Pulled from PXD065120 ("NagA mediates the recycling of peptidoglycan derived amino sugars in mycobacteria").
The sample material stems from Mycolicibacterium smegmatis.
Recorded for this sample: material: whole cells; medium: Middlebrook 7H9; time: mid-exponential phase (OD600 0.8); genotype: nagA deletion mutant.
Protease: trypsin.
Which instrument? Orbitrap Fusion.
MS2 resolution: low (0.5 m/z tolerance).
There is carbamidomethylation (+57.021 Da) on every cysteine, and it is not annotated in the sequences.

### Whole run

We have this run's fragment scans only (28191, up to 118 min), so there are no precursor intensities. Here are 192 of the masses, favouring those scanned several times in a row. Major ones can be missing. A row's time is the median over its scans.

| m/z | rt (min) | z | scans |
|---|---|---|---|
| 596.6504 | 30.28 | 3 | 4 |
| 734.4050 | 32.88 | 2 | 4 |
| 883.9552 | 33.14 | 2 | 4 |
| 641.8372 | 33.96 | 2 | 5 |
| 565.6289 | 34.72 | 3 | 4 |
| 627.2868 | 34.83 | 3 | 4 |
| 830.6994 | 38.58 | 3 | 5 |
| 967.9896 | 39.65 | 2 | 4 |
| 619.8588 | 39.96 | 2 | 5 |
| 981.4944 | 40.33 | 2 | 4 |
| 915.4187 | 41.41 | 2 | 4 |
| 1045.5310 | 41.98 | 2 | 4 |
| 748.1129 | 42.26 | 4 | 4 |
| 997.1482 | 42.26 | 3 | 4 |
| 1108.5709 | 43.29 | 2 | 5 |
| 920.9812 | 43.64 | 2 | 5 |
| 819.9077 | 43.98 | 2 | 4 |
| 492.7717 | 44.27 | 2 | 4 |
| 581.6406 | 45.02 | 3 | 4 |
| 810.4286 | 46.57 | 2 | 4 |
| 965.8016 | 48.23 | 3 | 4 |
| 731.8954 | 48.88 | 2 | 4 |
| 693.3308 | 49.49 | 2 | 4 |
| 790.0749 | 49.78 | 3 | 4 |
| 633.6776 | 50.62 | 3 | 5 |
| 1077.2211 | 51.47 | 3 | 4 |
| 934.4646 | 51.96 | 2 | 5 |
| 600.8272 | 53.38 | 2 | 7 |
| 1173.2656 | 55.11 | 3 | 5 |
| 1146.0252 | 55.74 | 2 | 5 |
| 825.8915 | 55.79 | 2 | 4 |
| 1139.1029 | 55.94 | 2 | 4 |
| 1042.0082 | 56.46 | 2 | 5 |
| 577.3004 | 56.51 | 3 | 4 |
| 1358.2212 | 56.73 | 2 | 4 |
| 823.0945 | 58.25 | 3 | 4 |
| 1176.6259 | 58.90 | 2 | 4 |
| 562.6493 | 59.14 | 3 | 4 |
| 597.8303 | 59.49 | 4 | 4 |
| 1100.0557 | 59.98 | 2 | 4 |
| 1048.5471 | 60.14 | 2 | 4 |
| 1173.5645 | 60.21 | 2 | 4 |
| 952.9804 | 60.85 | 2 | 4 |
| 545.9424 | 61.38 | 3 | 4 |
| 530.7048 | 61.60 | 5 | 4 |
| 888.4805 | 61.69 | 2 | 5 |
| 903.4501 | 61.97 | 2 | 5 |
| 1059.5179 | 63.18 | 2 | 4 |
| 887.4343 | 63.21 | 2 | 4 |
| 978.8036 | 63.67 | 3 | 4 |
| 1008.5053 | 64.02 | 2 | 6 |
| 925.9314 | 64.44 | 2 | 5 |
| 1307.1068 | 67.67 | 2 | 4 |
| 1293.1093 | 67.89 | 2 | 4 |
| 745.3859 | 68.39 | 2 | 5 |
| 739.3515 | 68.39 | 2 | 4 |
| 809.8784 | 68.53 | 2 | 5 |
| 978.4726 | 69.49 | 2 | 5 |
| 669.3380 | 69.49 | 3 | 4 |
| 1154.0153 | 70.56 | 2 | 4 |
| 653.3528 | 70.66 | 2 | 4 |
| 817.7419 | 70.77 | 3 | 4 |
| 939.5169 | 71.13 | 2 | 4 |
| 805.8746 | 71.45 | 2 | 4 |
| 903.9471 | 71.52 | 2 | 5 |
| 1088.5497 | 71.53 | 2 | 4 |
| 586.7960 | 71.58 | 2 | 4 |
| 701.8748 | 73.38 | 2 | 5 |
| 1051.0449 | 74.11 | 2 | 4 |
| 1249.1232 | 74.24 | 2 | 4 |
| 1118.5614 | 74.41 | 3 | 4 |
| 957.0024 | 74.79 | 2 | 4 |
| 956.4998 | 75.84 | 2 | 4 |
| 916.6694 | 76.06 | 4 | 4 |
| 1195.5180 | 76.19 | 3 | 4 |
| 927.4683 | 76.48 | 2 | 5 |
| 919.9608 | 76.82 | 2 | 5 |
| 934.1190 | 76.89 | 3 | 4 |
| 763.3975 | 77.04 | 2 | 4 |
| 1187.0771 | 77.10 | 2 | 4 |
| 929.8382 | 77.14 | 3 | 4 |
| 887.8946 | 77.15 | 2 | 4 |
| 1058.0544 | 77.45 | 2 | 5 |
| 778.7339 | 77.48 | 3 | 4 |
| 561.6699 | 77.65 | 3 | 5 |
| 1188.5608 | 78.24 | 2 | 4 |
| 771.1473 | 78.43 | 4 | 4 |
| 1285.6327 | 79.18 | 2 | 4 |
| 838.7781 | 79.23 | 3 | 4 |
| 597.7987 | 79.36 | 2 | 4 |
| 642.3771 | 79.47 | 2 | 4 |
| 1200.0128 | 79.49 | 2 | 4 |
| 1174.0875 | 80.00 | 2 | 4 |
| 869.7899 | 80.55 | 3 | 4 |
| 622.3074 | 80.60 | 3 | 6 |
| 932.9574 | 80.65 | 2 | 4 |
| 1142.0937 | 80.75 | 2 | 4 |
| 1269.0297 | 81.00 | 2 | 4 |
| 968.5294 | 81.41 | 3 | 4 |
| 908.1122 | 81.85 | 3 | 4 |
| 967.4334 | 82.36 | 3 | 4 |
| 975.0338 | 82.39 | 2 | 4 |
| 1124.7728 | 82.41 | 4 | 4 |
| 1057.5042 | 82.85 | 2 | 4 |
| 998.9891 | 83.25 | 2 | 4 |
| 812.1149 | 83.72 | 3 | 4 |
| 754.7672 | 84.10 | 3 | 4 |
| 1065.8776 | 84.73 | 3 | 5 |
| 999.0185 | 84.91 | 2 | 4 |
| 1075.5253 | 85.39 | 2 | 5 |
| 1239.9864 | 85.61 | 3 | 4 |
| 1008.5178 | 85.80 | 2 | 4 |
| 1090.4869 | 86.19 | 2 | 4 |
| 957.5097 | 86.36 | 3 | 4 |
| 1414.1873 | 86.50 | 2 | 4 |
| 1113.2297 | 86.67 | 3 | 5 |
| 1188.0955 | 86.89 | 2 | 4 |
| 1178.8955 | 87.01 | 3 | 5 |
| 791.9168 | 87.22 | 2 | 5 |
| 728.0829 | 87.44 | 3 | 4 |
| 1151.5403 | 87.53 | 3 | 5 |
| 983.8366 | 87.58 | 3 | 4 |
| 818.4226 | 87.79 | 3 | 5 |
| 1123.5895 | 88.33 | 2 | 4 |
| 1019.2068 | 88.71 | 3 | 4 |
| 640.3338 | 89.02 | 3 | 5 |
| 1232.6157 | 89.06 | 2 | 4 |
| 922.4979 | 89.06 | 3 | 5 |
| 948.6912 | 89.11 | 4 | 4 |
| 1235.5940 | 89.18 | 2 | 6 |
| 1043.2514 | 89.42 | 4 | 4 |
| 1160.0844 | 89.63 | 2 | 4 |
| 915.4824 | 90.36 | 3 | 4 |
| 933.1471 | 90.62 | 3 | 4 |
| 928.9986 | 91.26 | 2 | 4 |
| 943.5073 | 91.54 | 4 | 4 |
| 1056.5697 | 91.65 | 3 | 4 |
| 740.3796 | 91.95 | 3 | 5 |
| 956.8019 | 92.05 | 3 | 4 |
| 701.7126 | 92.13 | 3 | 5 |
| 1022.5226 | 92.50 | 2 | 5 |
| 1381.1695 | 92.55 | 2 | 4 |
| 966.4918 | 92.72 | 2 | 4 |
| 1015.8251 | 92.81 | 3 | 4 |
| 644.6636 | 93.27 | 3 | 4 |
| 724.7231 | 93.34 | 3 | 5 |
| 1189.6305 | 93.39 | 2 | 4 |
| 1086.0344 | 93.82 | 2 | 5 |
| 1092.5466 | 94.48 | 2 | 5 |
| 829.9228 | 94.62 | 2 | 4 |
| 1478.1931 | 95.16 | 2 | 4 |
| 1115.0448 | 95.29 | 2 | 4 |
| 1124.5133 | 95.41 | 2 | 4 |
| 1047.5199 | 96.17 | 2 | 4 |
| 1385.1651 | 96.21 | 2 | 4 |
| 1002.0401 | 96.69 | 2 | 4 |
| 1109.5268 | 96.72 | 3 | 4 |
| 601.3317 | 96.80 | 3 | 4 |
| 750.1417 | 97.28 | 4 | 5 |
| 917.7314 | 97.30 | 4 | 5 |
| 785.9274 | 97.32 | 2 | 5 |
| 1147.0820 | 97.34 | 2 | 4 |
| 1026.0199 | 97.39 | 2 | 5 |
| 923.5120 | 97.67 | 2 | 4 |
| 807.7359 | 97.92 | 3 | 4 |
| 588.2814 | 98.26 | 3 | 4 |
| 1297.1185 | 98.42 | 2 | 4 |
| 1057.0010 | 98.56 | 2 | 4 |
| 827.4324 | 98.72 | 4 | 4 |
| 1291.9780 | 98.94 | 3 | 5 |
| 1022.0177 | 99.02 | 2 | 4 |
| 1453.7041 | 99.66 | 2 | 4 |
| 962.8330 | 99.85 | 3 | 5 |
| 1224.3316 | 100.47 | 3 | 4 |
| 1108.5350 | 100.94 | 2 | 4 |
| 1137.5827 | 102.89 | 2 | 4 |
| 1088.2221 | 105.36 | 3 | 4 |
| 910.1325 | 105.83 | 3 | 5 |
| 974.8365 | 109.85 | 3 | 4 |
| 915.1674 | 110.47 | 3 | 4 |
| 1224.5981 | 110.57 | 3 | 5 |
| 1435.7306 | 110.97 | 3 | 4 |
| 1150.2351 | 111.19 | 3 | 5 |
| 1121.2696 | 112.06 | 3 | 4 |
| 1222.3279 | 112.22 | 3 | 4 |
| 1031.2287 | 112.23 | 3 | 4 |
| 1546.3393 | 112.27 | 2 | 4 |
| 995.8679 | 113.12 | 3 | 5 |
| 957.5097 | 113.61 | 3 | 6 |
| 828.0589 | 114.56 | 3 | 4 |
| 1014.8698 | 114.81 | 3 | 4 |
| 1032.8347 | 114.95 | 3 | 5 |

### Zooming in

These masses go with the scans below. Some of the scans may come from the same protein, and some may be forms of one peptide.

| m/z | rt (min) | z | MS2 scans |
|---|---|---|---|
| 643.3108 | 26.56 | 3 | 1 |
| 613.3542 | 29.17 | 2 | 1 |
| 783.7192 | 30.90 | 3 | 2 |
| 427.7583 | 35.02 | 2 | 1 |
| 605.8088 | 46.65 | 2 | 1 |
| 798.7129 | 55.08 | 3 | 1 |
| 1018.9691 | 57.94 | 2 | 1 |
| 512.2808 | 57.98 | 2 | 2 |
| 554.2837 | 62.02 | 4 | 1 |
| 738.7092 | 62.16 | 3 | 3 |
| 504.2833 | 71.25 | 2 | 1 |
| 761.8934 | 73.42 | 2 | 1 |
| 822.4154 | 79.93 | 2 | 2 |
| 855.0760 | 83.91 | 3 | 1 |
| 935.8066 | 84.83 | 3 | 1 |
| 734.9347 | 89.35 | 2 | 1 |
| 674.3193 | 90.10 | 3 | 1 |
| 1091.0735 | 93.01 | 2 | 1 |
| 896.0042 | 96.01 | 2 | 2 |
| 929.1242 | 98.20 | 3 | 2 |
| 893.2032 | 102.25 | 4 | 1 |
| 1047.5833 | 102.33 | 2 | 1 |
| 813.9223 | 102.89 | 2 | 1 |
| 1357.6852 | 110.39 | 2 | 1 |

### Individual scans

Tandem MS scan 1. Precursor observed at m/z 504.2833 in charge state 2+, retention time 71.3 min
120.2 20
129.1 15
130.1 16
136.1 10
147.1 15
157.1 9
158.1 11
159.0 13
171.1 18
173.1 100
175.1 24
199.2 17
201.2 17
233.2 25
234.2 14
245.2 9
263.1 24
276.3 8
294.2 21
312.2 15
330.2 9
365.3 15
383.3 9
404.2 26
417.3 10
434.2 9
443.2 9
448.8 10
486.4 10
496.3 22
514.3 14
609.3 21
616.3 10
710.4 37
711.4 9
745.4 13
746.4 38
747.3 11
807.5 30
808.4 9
Fragment assignments:
147.1 → y1
294.2 → y2
365.3 → y3
496.3 → y4
609.3 → y5
710.4 → y6
807.5 → y7
404.2 → y7²⁺
201.2 → b2
129.1 → y1-H2O
130.1 → y1-NH3
276.3 → y2-H2O
173.1 → a2
120.2 → Imm-F
711.4 → y6 isotope
808.4 → y7 isotope
Top candidate: SIPTLMAFK, probability 0.99
Protein: Thioredoxin (trx, A0QX15)

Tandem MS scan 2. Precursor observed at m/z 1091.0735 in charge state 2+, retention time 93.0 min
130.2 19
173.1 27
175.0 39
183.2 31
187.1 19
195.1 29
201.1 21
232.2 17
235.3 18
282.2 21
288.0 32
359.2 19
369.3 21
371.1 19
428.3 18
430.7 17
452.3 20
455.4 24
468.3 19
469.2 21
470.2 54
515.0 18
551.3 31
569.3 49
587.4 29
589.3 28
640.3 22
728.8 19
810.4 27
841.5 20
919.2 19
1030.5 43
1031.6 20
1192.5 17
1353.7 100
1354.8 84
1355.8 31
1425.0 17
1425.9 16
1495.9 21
Fragment assignments:
175.0 → y1
589.3 → y5
1030.5 → y10
1353.7 → y13
1495.9 → y15
173.1 → b2
288.0 → b3
587.4 → b6
369.3 → b4-H2O
470.2 → b5-H2O
569.3 → b6-H2O
810.4 → b9-H2O
359.2 → a4
1031.6 → y10 isotope
1354.8 → y13 isotope
Top candidate: TADVTVVAAPLLPSAADVEADR, probability 0.90
Protein: Peptidase S9, prolyl oligopeptidase (MSMEG_4633, A0R158)

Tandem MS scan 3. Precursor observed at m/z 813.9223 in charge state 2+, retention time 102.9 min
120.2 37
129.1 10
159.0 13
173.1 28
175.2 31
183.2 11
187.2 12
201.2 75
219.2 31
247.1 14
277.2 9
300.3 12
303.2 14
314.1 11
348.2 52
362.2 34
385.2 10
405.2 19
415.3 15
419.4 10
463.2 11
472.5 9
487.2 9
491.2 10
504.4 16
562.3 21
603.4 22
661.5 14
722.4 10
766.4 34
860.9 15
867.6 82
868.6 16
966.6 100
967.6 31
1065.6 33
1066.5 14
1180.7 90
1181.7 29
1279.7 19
Fragment assignments:
175.2 → y1
1065.6 → y10
463.2 → b4
562.3 → b5
1066.5 → y10 isotope
Top candidate: EHPVVDRYGGAATVR, probability 0.25; or none of these, probability 0.75
Protein: Competence protein (MSMEG_4573, A0R104), if the peptide is right

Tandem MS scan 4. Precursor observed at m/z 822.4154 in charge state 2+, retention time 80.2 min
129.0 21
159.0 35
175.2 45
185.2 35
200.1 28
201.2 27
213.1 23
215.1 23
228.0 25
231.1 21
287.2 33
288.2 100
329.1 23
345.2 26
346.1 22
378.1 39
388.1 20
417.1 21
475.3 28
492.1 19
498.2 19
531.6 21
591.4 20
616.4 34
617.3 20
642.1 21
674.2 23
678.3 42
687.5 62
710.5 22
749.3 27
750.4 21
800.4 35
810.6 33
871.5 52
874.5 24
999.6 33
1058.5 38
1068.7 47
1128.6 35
Fragment assignments:
175.2 → y1
616.4 → y6
687.5 → y7
800.4 → y8
871.5 → y9
999.6 → y10
1128.6 → y11
215.1 → b2
591.4 → y12-H2O²⁺
498.2 → b5-H2O
417.1 → a4
288.2 → y2 or a3
Top candidate: VDTEAEQALAAAADIR, probability 0.99
Protein: Thioredoxin (trx, A0QX15)

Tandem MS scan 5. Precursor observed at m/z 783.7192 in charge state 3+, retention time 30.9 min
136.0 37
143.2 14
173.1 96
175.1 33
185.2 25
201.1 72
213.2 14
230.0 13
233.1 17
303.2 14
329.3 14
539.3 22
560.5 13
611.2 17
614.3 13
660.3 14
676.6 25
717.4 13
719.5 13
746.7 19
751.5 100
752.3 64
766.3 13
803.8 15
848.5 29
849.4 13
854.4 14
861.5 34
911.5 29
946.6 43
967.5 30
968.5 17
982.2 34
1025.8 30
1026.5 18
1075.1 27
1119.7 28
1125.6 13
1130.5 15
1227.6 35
Fragment assignments:
175.1 → y1
303.2 → y2
539.3 → y4
848.5 → y7
1119.7 → y10
560.5 → y10²⁺
660.3 → y12²⁺
746.7 → y14²⁺
803.8 → y15²⁺
861.5 → y16²⁺
946.6 → y18²⁺
982.2 → y19²⁺
1025.8 → y20²⁺
1075.1 → y21²⁺
201.1 → b2
751.5 → b16²⁺
173.1 → a2
849.4 → y7 isotope
Top candidate: TVVSAAVDDGDAEGVDATHHVKR, probability 0.99
Protein: UspA (MSMEI_4260, I7GBZ6)

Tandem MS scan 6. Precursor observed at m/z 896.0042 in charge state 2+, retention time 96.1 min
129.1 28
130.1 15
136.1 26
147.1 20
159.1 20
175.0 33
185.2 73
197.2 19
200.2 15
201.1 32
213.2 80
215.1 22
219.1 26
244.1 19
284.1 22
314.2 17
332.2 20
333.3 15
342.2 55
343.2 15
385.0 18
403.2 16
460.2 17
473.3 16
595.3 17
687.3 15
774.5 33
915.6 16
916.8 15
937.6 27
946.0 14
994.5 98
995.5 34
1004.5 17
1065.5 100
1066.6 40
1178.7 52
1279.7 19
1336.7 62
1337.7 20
Fragment assignments:
175.0 → y1
473.3 → y4
687.3 → y6
774.5 → y7
937.6 → y8
994.5 → y9
1065.5 → y10
1178.7 → y11
1279.7 → y12
1336.7 → y13
213.2 → b2
342.2 → b3
595.3 → b6-H2O
185.2 → a2
314.2 → a3
136.1 → Imm-Y
995.5 → y9 isotope
1066.6 → y10 isotope
1337.7 → y13 isotope
Top candidate: VLEIGTLAGYSTINLAR, probability 0.99
Protein: O-methyltransferase (MSMEI_0217, I7FCR3)

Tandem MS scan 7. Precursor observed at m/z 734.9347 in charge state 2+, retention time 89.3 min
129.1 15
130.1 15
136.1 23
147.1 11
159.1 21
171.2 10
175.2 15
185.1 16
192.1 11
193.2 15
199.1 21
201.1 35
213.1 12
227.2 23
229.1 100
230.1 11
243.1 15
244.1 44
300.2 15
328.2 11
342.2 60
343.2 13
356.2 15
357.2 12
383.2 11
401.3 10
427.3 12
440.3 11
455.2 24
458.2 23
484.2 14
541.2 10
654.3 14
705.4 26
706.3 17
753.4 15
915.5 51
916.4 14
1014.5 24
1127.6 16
Fragment assignments:
147.1 → y1
244.1 → y2
357.2 → y3
458.2 → y4
915.5 → y9
1014.5 → y10
1127.6 → y11
229.1 → b2
342.2 → b3
455.2 → b4
129.1 → y1-H2O
227.2 → y2-NH3
440.3 → y4-H2O
201.1 → a2
427.3 → a4
916.4 → y9 isotope
Top candidate: VEILVGTALDTLPK, probability 0.99
Protein: O-methyltransferase (MSMEI_0217, I7FCR3)

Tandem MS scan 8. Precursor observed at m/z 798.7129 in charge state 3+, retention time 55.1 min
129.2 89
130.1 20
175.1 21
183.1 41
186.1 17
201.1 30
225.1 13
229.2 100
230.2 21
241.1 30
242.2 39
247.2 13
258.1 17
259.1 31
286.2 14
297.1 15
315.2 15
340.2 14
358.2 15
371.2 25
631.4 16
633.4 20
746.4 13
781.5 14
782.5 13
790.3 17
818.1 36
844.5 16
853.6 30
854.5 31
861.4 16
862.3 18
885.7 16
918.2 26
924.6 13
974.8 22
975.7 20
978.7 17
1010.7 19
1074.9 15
Fragment assignments:
247.2 → y2
242.2 → b2
371.2 → b3
186.1 → b3²⁺
633.4 → b5
746.4 → b6
861.4 → b7
818.1 → b14²⁺
853.6 → b15²⁺
631.4 → b17³⁺
974.8 → b18²⁺
1074.9 → b20²⁺
229.2 → y2-H2O
358.2 → y3-H2O
225.1 → b2-NH3
844.5 → b7-NH3 or b15-H2O²⁺
Top candidate: IKEFDIDAAM(ox)REQAAQGGAEEV, probability 0.90
Protein: Thioredoxin (trx, A0QX15)

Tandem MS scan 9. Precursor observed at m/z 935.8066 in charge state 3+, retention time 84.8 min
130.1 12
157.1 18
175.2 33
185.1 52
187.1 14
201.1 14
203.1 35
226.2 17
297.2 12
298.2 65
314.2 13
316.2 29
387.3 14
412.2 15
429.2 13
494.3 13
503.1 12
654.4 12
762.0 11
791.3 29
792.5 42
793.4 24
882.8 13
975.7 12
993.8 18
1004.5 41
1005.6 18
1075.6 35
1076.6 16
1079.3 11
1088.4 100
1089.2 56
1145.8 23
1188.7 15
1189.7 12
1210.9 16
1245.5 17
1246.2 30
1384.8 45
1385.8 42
Fragment assignments:
175.2 → y1
494.3 → y4
792.5 → y8
1004.5 → y10
503.1 → y10²⁺
1075.6 → y11
1188.7 → y12
1384.8 → y14
882.8 → y17²⁺
975.7 → y19²⁺
1088.4 → y21²⁺
1145.8 → y22²⁺
1245.5 → y24²⁺
203.1 → b2
316.2 → b3
387.3 → b4
157.1 → y1-H2O
185.1 → b2-H2O
298.2 → b3-H2O
793.4 → y8 isotope
1005.6 → y10 isotope
1076.6 → y11 isotope
1189.7 → y12 isotope
1385.8 → y14 isotope
Top candidate: TTIAEDPQADLEHPVIAPDGGALAFTR, probability 0.99
Protein: Peptidase S9, prolyl oligopeptidase (MSMEG_4633, A0R158)

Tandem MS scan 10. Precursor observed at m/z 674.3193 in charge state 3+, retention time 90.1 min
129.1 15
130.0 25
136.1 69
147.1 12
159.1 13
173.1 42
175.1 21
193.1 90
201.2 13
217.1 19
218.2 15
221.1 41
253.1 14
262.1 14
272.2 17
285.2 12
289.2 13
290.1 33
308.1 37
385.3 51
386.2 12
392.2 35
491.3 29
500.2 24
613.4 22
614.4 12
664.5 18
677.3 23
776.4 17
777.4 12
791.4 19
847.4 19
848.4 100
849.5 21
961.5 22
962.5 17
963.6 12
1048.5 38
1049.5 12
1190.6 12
Fragment assignments:
175.1 → y1
272.2 → y2
385.3 → y3
193.1 → y3²⁺
500.2 → y4
613.4 → y5
776.4 → y6
847.4 → y7
1190.6 → y10
664.5 → y11²⁺
262.1 → b2
677.3 → b6-NH3
136.1 → Imm-Y
386.2 → y3 isotope
614.4 → y5 isotope
Top candidate: M(ox)NSTPFHDLDAYLDLPR, probability 0.99
Protein: Peptidase S9, prolyl oligopeptidase (MSMEG_4633, A0R158)

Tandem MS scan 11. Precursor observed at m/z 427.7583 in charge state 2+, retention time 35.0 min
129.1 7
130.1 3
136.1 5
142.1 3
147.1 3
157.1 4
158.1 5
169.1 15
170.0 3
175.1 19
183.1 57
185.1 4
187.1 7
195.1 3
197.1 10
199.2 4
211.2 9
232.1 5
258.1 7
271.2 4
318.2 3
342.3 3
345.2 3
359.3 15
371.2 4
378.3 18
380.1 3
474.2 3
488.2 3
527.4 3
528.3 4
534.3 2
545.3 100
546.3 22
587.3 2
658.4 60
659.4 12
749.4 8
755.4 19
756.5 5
Fragment assignments:
175.1 → y1
359.3 → y3
545.3 → y5
658.4 → y6
755.4 → y7
378.3 → y7²⁺
197.1 → b2
157.1 → y1-H2O
158.1 → y1-NH3
271.2 → y2-NH3
342.3 → y3-NH3
527.4 → y5-H2O
528.3 → y5-NH3
169.1 → a2
546.3 → y5 isotope
659.4 → y6 isotope
756.5 → y7 isotope
Top candidate: VPIGEALR, probability 0.99
Protein: Peptidase S9, prolyl oligopeptidase (MSMEG_4633, A0R158)

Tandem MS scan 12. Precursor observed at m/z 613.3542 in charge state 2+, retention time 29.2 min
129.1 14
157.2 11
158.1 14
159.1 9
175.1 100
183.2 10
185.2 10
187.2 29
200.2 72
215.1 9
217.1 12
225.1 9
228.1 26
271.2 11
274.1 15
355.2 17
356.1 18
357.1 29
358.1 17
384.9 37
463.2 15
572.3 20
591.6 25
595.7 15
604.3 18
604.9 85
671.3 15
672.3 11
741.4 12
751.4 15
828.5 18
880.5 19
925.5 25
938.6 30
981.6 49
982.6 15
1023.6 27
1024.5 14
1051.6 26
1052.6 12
Fragment assignments:
175.1 → y1
228.1 → b2
938.6 → b9
1051.6 → b10
157.2 → y1-H2O
158.1 → y1-NH3
271.2 → y2-NH3
880.5 → y8-NH3
981.6 → y9-NH3
200.2 → a2
384.9 → y7²⁺ or b7²⁺
751.4 → b7-NH3 or y7-NH3
604.3 → p-H2O²⁺
982.6 → y9-NH3 isotope
1052.6 → b10 isotope
Top candidate: NLTERPGVALR, probability 0.99
Protein: Peptidase S9, prolyl oligopeptidase (MSMEG_4633, A0R158)

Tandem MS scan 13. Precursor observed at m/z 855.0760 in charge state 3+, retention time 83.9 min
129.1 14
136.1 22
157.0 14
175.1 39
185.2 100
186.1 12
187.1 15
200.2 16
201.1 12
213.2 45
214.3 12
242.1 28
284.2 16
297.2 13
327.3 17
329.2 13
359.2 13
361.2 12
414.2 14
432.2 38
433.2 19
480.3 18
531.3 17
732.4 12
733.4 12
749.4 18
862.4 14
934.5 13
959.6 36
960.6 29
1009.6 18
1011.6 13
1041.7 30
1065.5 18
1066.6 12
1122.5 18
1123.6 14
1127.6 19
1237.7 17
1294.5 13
Fragment assignments:
175.1 → y1
359.2 → y3
862.4 → y8
432.2 → y8²⁺
959.6 → y9
480.3 → y9²⁺
1127.6 → y11
934.5 → y17²⁺
157.0 → y1-H2O
187.1 → a2
136.1 → Imm-Y
960.6 → y9 isotope
Top candidate: LTDDDHTYTDVCPAPGGIIYALR, probability 0.90
Protein: Peptidase S9, prolyl oligopeptidase (MSMEG_4633, A0R158)

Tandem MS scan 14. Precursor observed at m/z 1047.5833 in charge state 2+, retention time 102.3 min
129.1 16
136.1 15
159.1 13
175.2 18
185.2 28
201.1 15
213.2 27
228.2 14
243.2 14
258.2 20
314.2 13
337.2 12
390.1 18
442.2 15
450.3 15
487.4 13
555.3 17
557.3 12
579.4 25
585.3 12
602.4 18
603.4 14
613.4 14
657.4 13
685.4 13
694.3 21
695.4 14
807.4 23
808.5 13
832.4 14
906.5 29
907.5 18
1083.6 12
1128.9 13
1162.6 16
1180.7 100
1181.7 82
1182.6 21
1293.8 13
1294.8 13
Fragment assignments:
487.4 → y4
1083.6 → y10
1180.7 → y11
1293.8 → y12
213.2 → b2
129.1 → y1-H2O
258.2 → y2-NH3
185.2 → a2
585.3 → b5-NH3 or y5-NH3
602.4 → b5 or y5
1162.6 → b12-NH3 or y11-H2O
1181.7 → y11 isotope
1294.8 → y12 isotope
Top candidate: LVFNQAGALPPAALEDLVQK, probability 0.90
Protein: Thioredoxin (trx, A0QX15)

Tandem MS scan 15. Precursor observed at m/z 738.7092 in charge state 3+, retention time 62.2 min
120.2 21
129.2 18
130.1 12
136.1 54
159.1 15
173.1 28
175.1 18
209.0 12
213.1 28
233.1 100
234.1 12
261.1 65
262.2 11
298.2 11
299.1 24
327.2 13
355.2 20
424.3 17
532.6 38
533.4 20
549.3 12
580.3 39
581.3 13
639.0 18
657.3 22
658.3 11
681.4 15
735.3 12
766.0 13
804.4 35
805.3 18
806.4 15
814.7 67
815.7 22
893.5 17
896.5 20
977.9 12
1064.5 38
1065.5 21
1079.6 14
Fragment assignments:
355.2 → y3
580.3 → y5
681.4 → y6
893.5 → y8
1079.6 → y9
766.0 → y13²⁺
814.7 → y14²⁺
977.9 → y16²⁺
261.1 → b2
424.3 → b3
129.2 → y1-H2O
233.1 → a2
136.1 → Imm-Y
159.1 → Imm-W
581.3 → y5 isotope
Top candidate: FLYYPAENHWVLTPQHAK, probability 0.99
Protein: Peptidase S9, prolyl oligopeptidase (MSMEG_4633, A0R158)

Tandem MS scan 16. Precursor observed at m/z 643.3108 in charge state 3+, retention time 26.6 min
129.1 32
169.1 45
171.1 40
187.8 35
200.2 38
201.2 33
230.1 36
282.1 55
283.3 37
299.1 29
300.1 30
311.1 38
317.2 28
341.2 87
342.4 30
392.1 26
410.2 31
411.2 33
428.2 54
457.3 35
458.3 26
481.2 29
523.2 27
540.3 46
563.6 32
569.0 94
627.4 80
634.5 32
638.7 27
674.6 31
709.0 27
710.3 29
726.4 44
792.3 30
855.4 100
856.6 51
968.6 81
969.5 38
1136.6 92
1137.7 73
Fragment assignments:
341.2 → y3
540.3 → y5
627.4 → y6
726.4 → y7
855.4 → y8
968.6 → y9
1136.6 → y11
569.0 → y11²⁺
792.3 → b8
481.2 → b10²⁺
129.1 → y1-H2O
523.2 → y5-NH3
300.1 → b3-H2O
428.2 → b4-H2O or y8²⁺
969.5 → y9 isotope
1137.7 → y11 isotope
Top candidate: ESTQAAGM(ox)PAIEVSAQHGK, probability 0.90
Protein: O-methyltransferase (MSMEI_0217, I7FCR3)

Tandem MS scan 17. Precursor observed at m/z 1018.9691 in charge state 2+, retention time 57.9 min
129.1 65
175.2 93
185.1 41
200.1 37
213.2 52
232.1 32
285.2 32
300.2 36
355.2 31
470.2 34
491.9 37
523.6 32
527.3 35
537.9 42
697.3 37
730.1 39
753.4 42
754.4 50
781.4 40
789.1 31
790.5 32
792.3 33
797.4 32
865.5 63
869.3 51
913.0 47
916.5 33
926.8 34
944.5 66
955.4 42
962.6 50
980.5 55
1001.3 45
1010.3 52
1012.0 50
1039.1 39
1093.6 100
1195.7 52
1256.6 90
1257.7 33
Fragment assignments:
175.2 → y1
865.5 → y7
980.5 → y8
1093.6 → y9
1256.6 → y10
697.3 → y11²⁺
754.4 → y13²⁺
962.6 → y17²⁺
185.1 → b2
300.2 → b3
781.4 → b8
944.5 → b9
753.4 → a8
1010.3 → p-H2O²⁺
1257.7 → y10 isotope
Top candidate: LADETGGHYLDQFTNAER, probability 0.99
Protein: L-cysteine desulfhydrase Cds1 (cds1, A0R5I5)

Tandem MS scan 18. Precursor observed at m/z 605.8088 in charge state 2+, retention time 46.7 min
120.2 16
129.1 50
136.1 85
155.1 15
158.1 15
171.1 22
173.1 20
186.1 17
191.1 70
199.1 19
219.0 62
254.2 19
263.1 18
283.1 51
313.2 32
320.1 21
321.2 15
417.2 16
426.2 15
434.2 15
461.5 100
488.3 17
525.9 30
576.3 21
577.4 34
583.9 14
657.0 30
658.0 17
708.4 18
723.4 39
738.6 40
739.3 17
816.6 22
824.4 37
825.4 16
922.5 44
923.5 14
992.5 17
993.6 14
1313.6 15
Fragment assignments:
434.2 → y4
576.3 → y6
723.4 → y7
824.4 → y8
461.5 → y9²⁺
992.5 → y10
219.0 → b2
488.3 → b5
129.1 → y1-H2O
417.2 → y4-NH3
191.1 → a2
120.2 → Imm-F
825.4 → y8 isotope
993.6 → y10 isotope
Top candidate: AFAPTFAASAEK, probability 0.99
Protein: Thioredoxin (trx, A0QX15)

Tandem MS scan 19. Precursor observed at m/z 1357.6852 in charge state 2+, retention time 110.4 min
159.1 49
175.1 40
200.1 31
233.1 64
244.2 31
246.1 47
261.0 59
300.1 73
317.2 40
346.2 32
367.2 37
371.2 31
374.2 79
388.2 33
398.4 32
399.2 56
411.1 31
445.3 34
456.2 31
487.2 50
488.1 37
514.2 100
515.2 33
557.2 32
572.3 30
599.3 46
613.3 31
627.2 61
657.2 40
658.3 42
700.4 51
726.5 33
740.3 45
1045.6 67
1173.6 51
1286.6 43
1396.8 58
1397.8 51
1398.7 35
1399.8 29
Fragment assignments:
175.1 → y1
246.1 → y2
317.2 → y3
388.2 → y4
572.3 → y6
700.4 → y7
1045.6 → y10
1173.6 → y11
1286.6 → y12
1399.8 → y13
599.3 → b6
367.2 → b4-H2O
Top candidate: AEPSDVDVLFNQLLQTEDQALAAAR, probability 0.90
Protein: O-methyltransferase (MSMEI_0217, I7FCR3)

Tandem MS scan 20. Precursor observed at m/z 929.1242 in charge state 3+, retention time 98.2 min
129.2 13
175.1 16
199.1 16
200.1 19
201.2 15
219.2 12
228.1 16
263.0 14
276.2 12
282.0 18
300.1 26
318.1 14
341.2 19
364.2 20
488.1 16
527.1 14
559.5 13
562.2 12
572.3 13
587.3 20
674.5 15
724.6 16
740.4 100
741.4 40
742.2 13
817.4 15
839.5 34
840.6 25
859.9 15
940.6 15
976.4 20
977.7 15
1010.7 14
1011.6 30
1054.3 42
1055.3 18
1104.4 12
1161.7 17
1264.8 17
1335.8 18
Fragment assignments:
175.1 → y1
276.2 → y2
572.3 → y6
740.4 → y8
839.5 → y9
976.4 → y10
1010.7 → y20²⁺
1054.3 → y21²⁺
318.1 → b3
199.1 → b2-H2O
300.1 → b3-H2O
562.2 → b5-H2O
741.4 → y8 isotope
Top candidate: ESTFDVSPDGAFVVATWHVPAPGAATR, probability 0.90
Protein: Peptidase S9, prolyl oligopeptidase (MSMEG_4633, A0R158)

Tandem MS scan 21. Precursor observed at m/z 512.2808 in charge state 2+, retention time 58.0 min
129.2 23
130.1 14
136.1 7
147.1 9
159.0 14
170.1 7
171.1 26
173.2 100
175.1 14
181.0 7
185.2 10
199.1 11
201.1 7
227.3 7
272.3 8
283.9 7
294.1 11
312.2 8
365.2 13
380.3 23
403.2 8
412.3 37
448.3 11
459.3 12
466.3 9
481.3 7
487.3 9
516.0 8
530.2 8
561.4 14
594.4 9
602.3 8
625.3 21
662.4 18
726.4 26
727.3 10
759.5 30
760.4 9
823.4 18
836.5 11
Relative to scan 1, the neutral mass is about 16.00 Da heavier. Recurring here: scan 1's b2, y1, y2 and y3. Shifted by that mass, divided by the ion's charge: that scan's y5 to 625.3, y6 to 726.4, y7 to 823.4, y7²⁺ to 412.3.
Fragment assignments:
147.1 → y1
294.1 → y2
365.2 → y3
625.3 → y5
726.4 → y6
823.4 → y7
412.3 → y7²⁺
201.1 → b2
129.2 → y1-H2O
173.2 → a2
727.3 → y6 isotope
Top candidate: SIPTLM(ox)AFK, probability 0.99
Protein: Thioredoxin (trx, A0QX15)

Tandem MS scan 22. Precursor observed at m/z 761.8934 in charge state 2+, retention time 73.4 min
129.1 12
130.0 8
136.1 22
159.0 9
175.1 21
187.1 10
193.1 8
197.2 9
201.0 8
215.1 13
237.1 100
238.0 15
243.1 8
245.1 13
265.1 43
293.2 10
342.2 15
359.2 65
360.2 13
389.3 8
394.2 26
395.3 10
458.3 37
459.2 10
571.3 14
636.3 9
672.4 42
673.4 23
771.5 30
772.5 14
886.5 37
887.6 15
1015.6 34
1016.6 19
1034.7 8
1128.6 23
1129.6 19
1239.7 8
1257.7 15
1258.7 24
Fragment assignments:
175.1 → y1
359.2 → y3
458.3 → y4
571.3 → y5
672.4 → y6
771.5 → y7
886.5 → y8
1015.6 → y9
1128.6 → y10
1257.7 → y11
265.1 → b2
394.2 → b3
636.3 → b5
245.1 → y2-NH3
342.2 → y3-NH3
1239.7 → y11-H2O
237.1 → a2
136.1 → Imm-Y
360.2 → y3 isotope
395.3 → b3 isotope
459.2 → y4 isotope
673.4 → y6 isotope
772.5 → y7 isotope
887.6 → y8 isotope
1016.6 → y9 isotope
1129.6 → y10 isotope
Top candidate: TYELEDVTIVPSR selected as M+1, probability 0.90
Protein: Uncharacterized oxidoreductase MSMEG_1603/MSMEI_1564 (MSMEG_1603, A0QSU4)

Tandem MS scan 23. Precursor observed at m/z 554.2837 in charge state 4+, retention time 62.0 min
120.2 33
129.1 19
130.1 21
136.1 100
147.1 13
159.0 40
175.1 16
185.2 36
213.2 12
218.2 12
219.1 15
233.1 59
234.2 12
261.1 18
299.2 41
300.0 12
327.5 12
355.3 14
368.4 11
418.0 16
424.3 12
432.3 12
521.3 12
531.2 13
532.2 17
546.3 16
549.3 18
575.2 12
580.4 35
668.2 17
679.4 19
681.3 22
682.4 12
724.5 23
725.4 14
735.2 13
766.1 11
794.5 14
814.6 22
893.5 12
Same neutral mass as scan 15, at another charge and at about the same time. Shared peaks include scan 15's b2, b3, y3, y5, y6, y8, y13²⁺ and y14²⁺.
Fragment assignments:
147.1 → y1
218.2 → y2
355.3 → y3
580.4 → y5
681.3 → y6
794.5 → y7
893.5 → y8
766.1 → y13²⁺
814.6 → y14²⁺
261.1 → b2
424.3 → b3
129.1 → y1-H2O
130.1 → y1-NH3
233.1 → a2
120.2 → Imm-F
136.1 → Imm-Y
159.0 → Imm-W
682.4 → y6 isotope
Top candidate: FLYYPAENHWVLTPQHAK, probability 0.99
Protein: Peptidase S9, prolyl oligopeptidase (MSMEG_4633, A0R158)

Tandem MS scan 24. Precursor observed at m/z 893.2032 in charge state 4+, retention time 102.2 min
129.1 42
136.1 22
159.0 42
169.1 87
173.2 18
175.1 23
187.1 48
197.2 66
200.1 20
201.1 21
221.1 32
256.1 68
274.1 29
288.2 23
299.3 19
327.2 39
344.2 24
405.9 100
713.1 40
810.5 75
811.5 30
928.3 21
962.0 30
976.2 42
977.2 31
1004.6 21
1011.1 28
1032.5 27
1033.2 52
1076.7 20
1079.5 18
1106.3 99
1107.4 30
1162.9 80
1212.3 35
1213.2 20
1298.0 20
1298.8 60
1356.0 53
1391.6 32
Fragment assignments:
175.1 → y1
713.1 → y6
810.5 → y7
405.9 → y7²⁺
976.2 → y17²⁺
1106.3 → y19²⁺
1162.9 → y20²⁺
1212.3 → y21²⁺
1356.0 → y24²⁺
1391.6 → y25²⁺
928.3 → y25³⁺
187.1 → b2
274.1 → b3
173.2 → b4²⁺
1032.5 → b11
344.2 → y2-NH3
169.1 → b2-H2O
256.1 → b3-H2O
327.2 → b4-H2O
1004.6 → a11 or y27-H2O³⁺
1298.0 → y23²⁺ or y11
159.0 → Imm-W
811.5 → y7 isotope
Top candidate: GESAPVFTADGDVLFLAVRPTEDDEKPPAALWR, probability 0.90
Protein: Peptidase S9, prolyl oligopeptidase (MSMEG_4633, A0R158)

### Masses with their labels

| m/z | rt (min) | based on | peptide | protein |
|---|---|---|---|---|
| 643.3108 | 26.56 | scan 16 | ESTQAAGM(ox)PAIEVSAQHGK | O-methyltransferase (I7FCR3) |
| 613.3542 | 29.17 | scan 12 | NLTERPGVALR | Peptidase S9, prolyl oligopeptidase (A0R158) |
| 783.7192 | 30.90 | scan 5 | TVVSAAVDDGDAEGVDATHHVKR | UspA (I7GBZ6) |
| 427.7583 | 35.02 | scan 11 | VPIGEALR | Peptidase S9, prolyl oligopeptidase (A0R158) |
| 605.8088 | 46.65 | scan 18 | AFAPTFAASAEK | trx |
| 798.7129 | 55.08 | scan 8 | IKEFDIDAAM(ox)REQAAQGGAEEV | trx |
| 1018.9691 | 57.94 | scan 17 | LADETGGHYLDQFTNAER | cds1 |
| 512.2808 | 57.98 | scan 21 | SIPTLM(ox)AFK | trx |
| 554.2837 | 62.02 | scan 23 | FLYYPAENHWVLTPQHAK | Peptidase S9, prolyl oligopeptidase (A0R158) |
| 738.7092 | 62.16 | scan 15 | FLYYPAENHWVLTPQHAK | Peptidase S9, prolyl oligopeptidase (A0R158) |
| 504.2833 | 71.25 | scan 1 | SIPTLMAFK | trx |
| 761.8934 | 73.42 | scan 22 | TYELEDVTIVPSR selected as M+1 | MSMEG_1603 |
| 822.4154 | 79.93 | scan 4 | VDTEAEQALAAAADIR | trx |
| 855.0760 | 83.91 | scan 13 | LTDDDHTYTDVCPAPGGIIYALR | Peptidase S9, prolyl oligopeptidase (A0R158) |
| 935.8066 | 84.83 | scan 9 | TTIAEDPQADLEHPVIAPDGGALAFTR | Peptidase S9, prolyl oligopeptidase (A0R158) |
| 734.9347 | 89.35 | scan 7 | VEILVGTALDTLPK | O-methyltransferase (I7FCR3) |
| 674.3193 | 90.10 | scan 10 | M(ox)NSTPFHDLDAYLDLPR | Peptidase S9, prolyl oligopeptidase (A0R158) |
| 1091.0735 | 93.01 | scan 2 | TADVTVVAAPLLPSAADVEADR | Peptidase S9, prolyl oligopeptidase (A0R158) |
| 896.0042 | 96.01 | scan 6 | VLEIGTLAGYSTINLAR | O-methyltransferase (I7FCR3) |
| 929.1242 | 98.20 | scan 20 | ESTFDVSPDGAFVVATWHVPAPGAATR | Peptidase S9, prolyl oligopeptidase (A0R158) |
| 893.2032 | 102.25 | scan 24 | GESAPVFTADGDVLFLAVRPTEDDEKPPAALWR | Peptidase S9, prolyl oligopeptidase (A0R158) |
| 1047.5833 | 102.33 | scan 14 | LVFNQAGALPPAALEDLVQK | trx |
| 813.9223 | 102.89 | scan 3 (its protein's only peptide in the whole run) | EHPVVDRYGGAATVR (only a guess) | Competence protein (A0R104), if the peptide is right (rests on one peptide) |
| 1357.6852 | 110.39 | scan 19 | AEPSDVDVLFNQLLQTEDQALAAAR | O-methyltransferase (I7FCR3) |

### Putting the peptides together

- Scans 1, 4, 8, 14, 18 and 21: 5 peptides of Thioredoxin (trx, A0QX15). These scans cover residues 35-46, 55-79 and 83-124 of its 124 residues.
- Scans 2, 9, 10, 11, 12, 13, 15, 20, 23 and 24: 9 peptides of Peptidase S9, prolyl oligopeptidase (MSMEG_4633, A0R158). These scans cover residues 1-17, 68-100, 126-147, 190-227, 241-267, 344-366, 590-597 and 620-637 of its 663 residues.
- Scans 6, 7, 16 and 19: 4 peptides of O-methyltransferase (MSMEI_0217, I7FCR3). These scans cover residues 2-45, 59-75 and 109-122 of its 218 residues.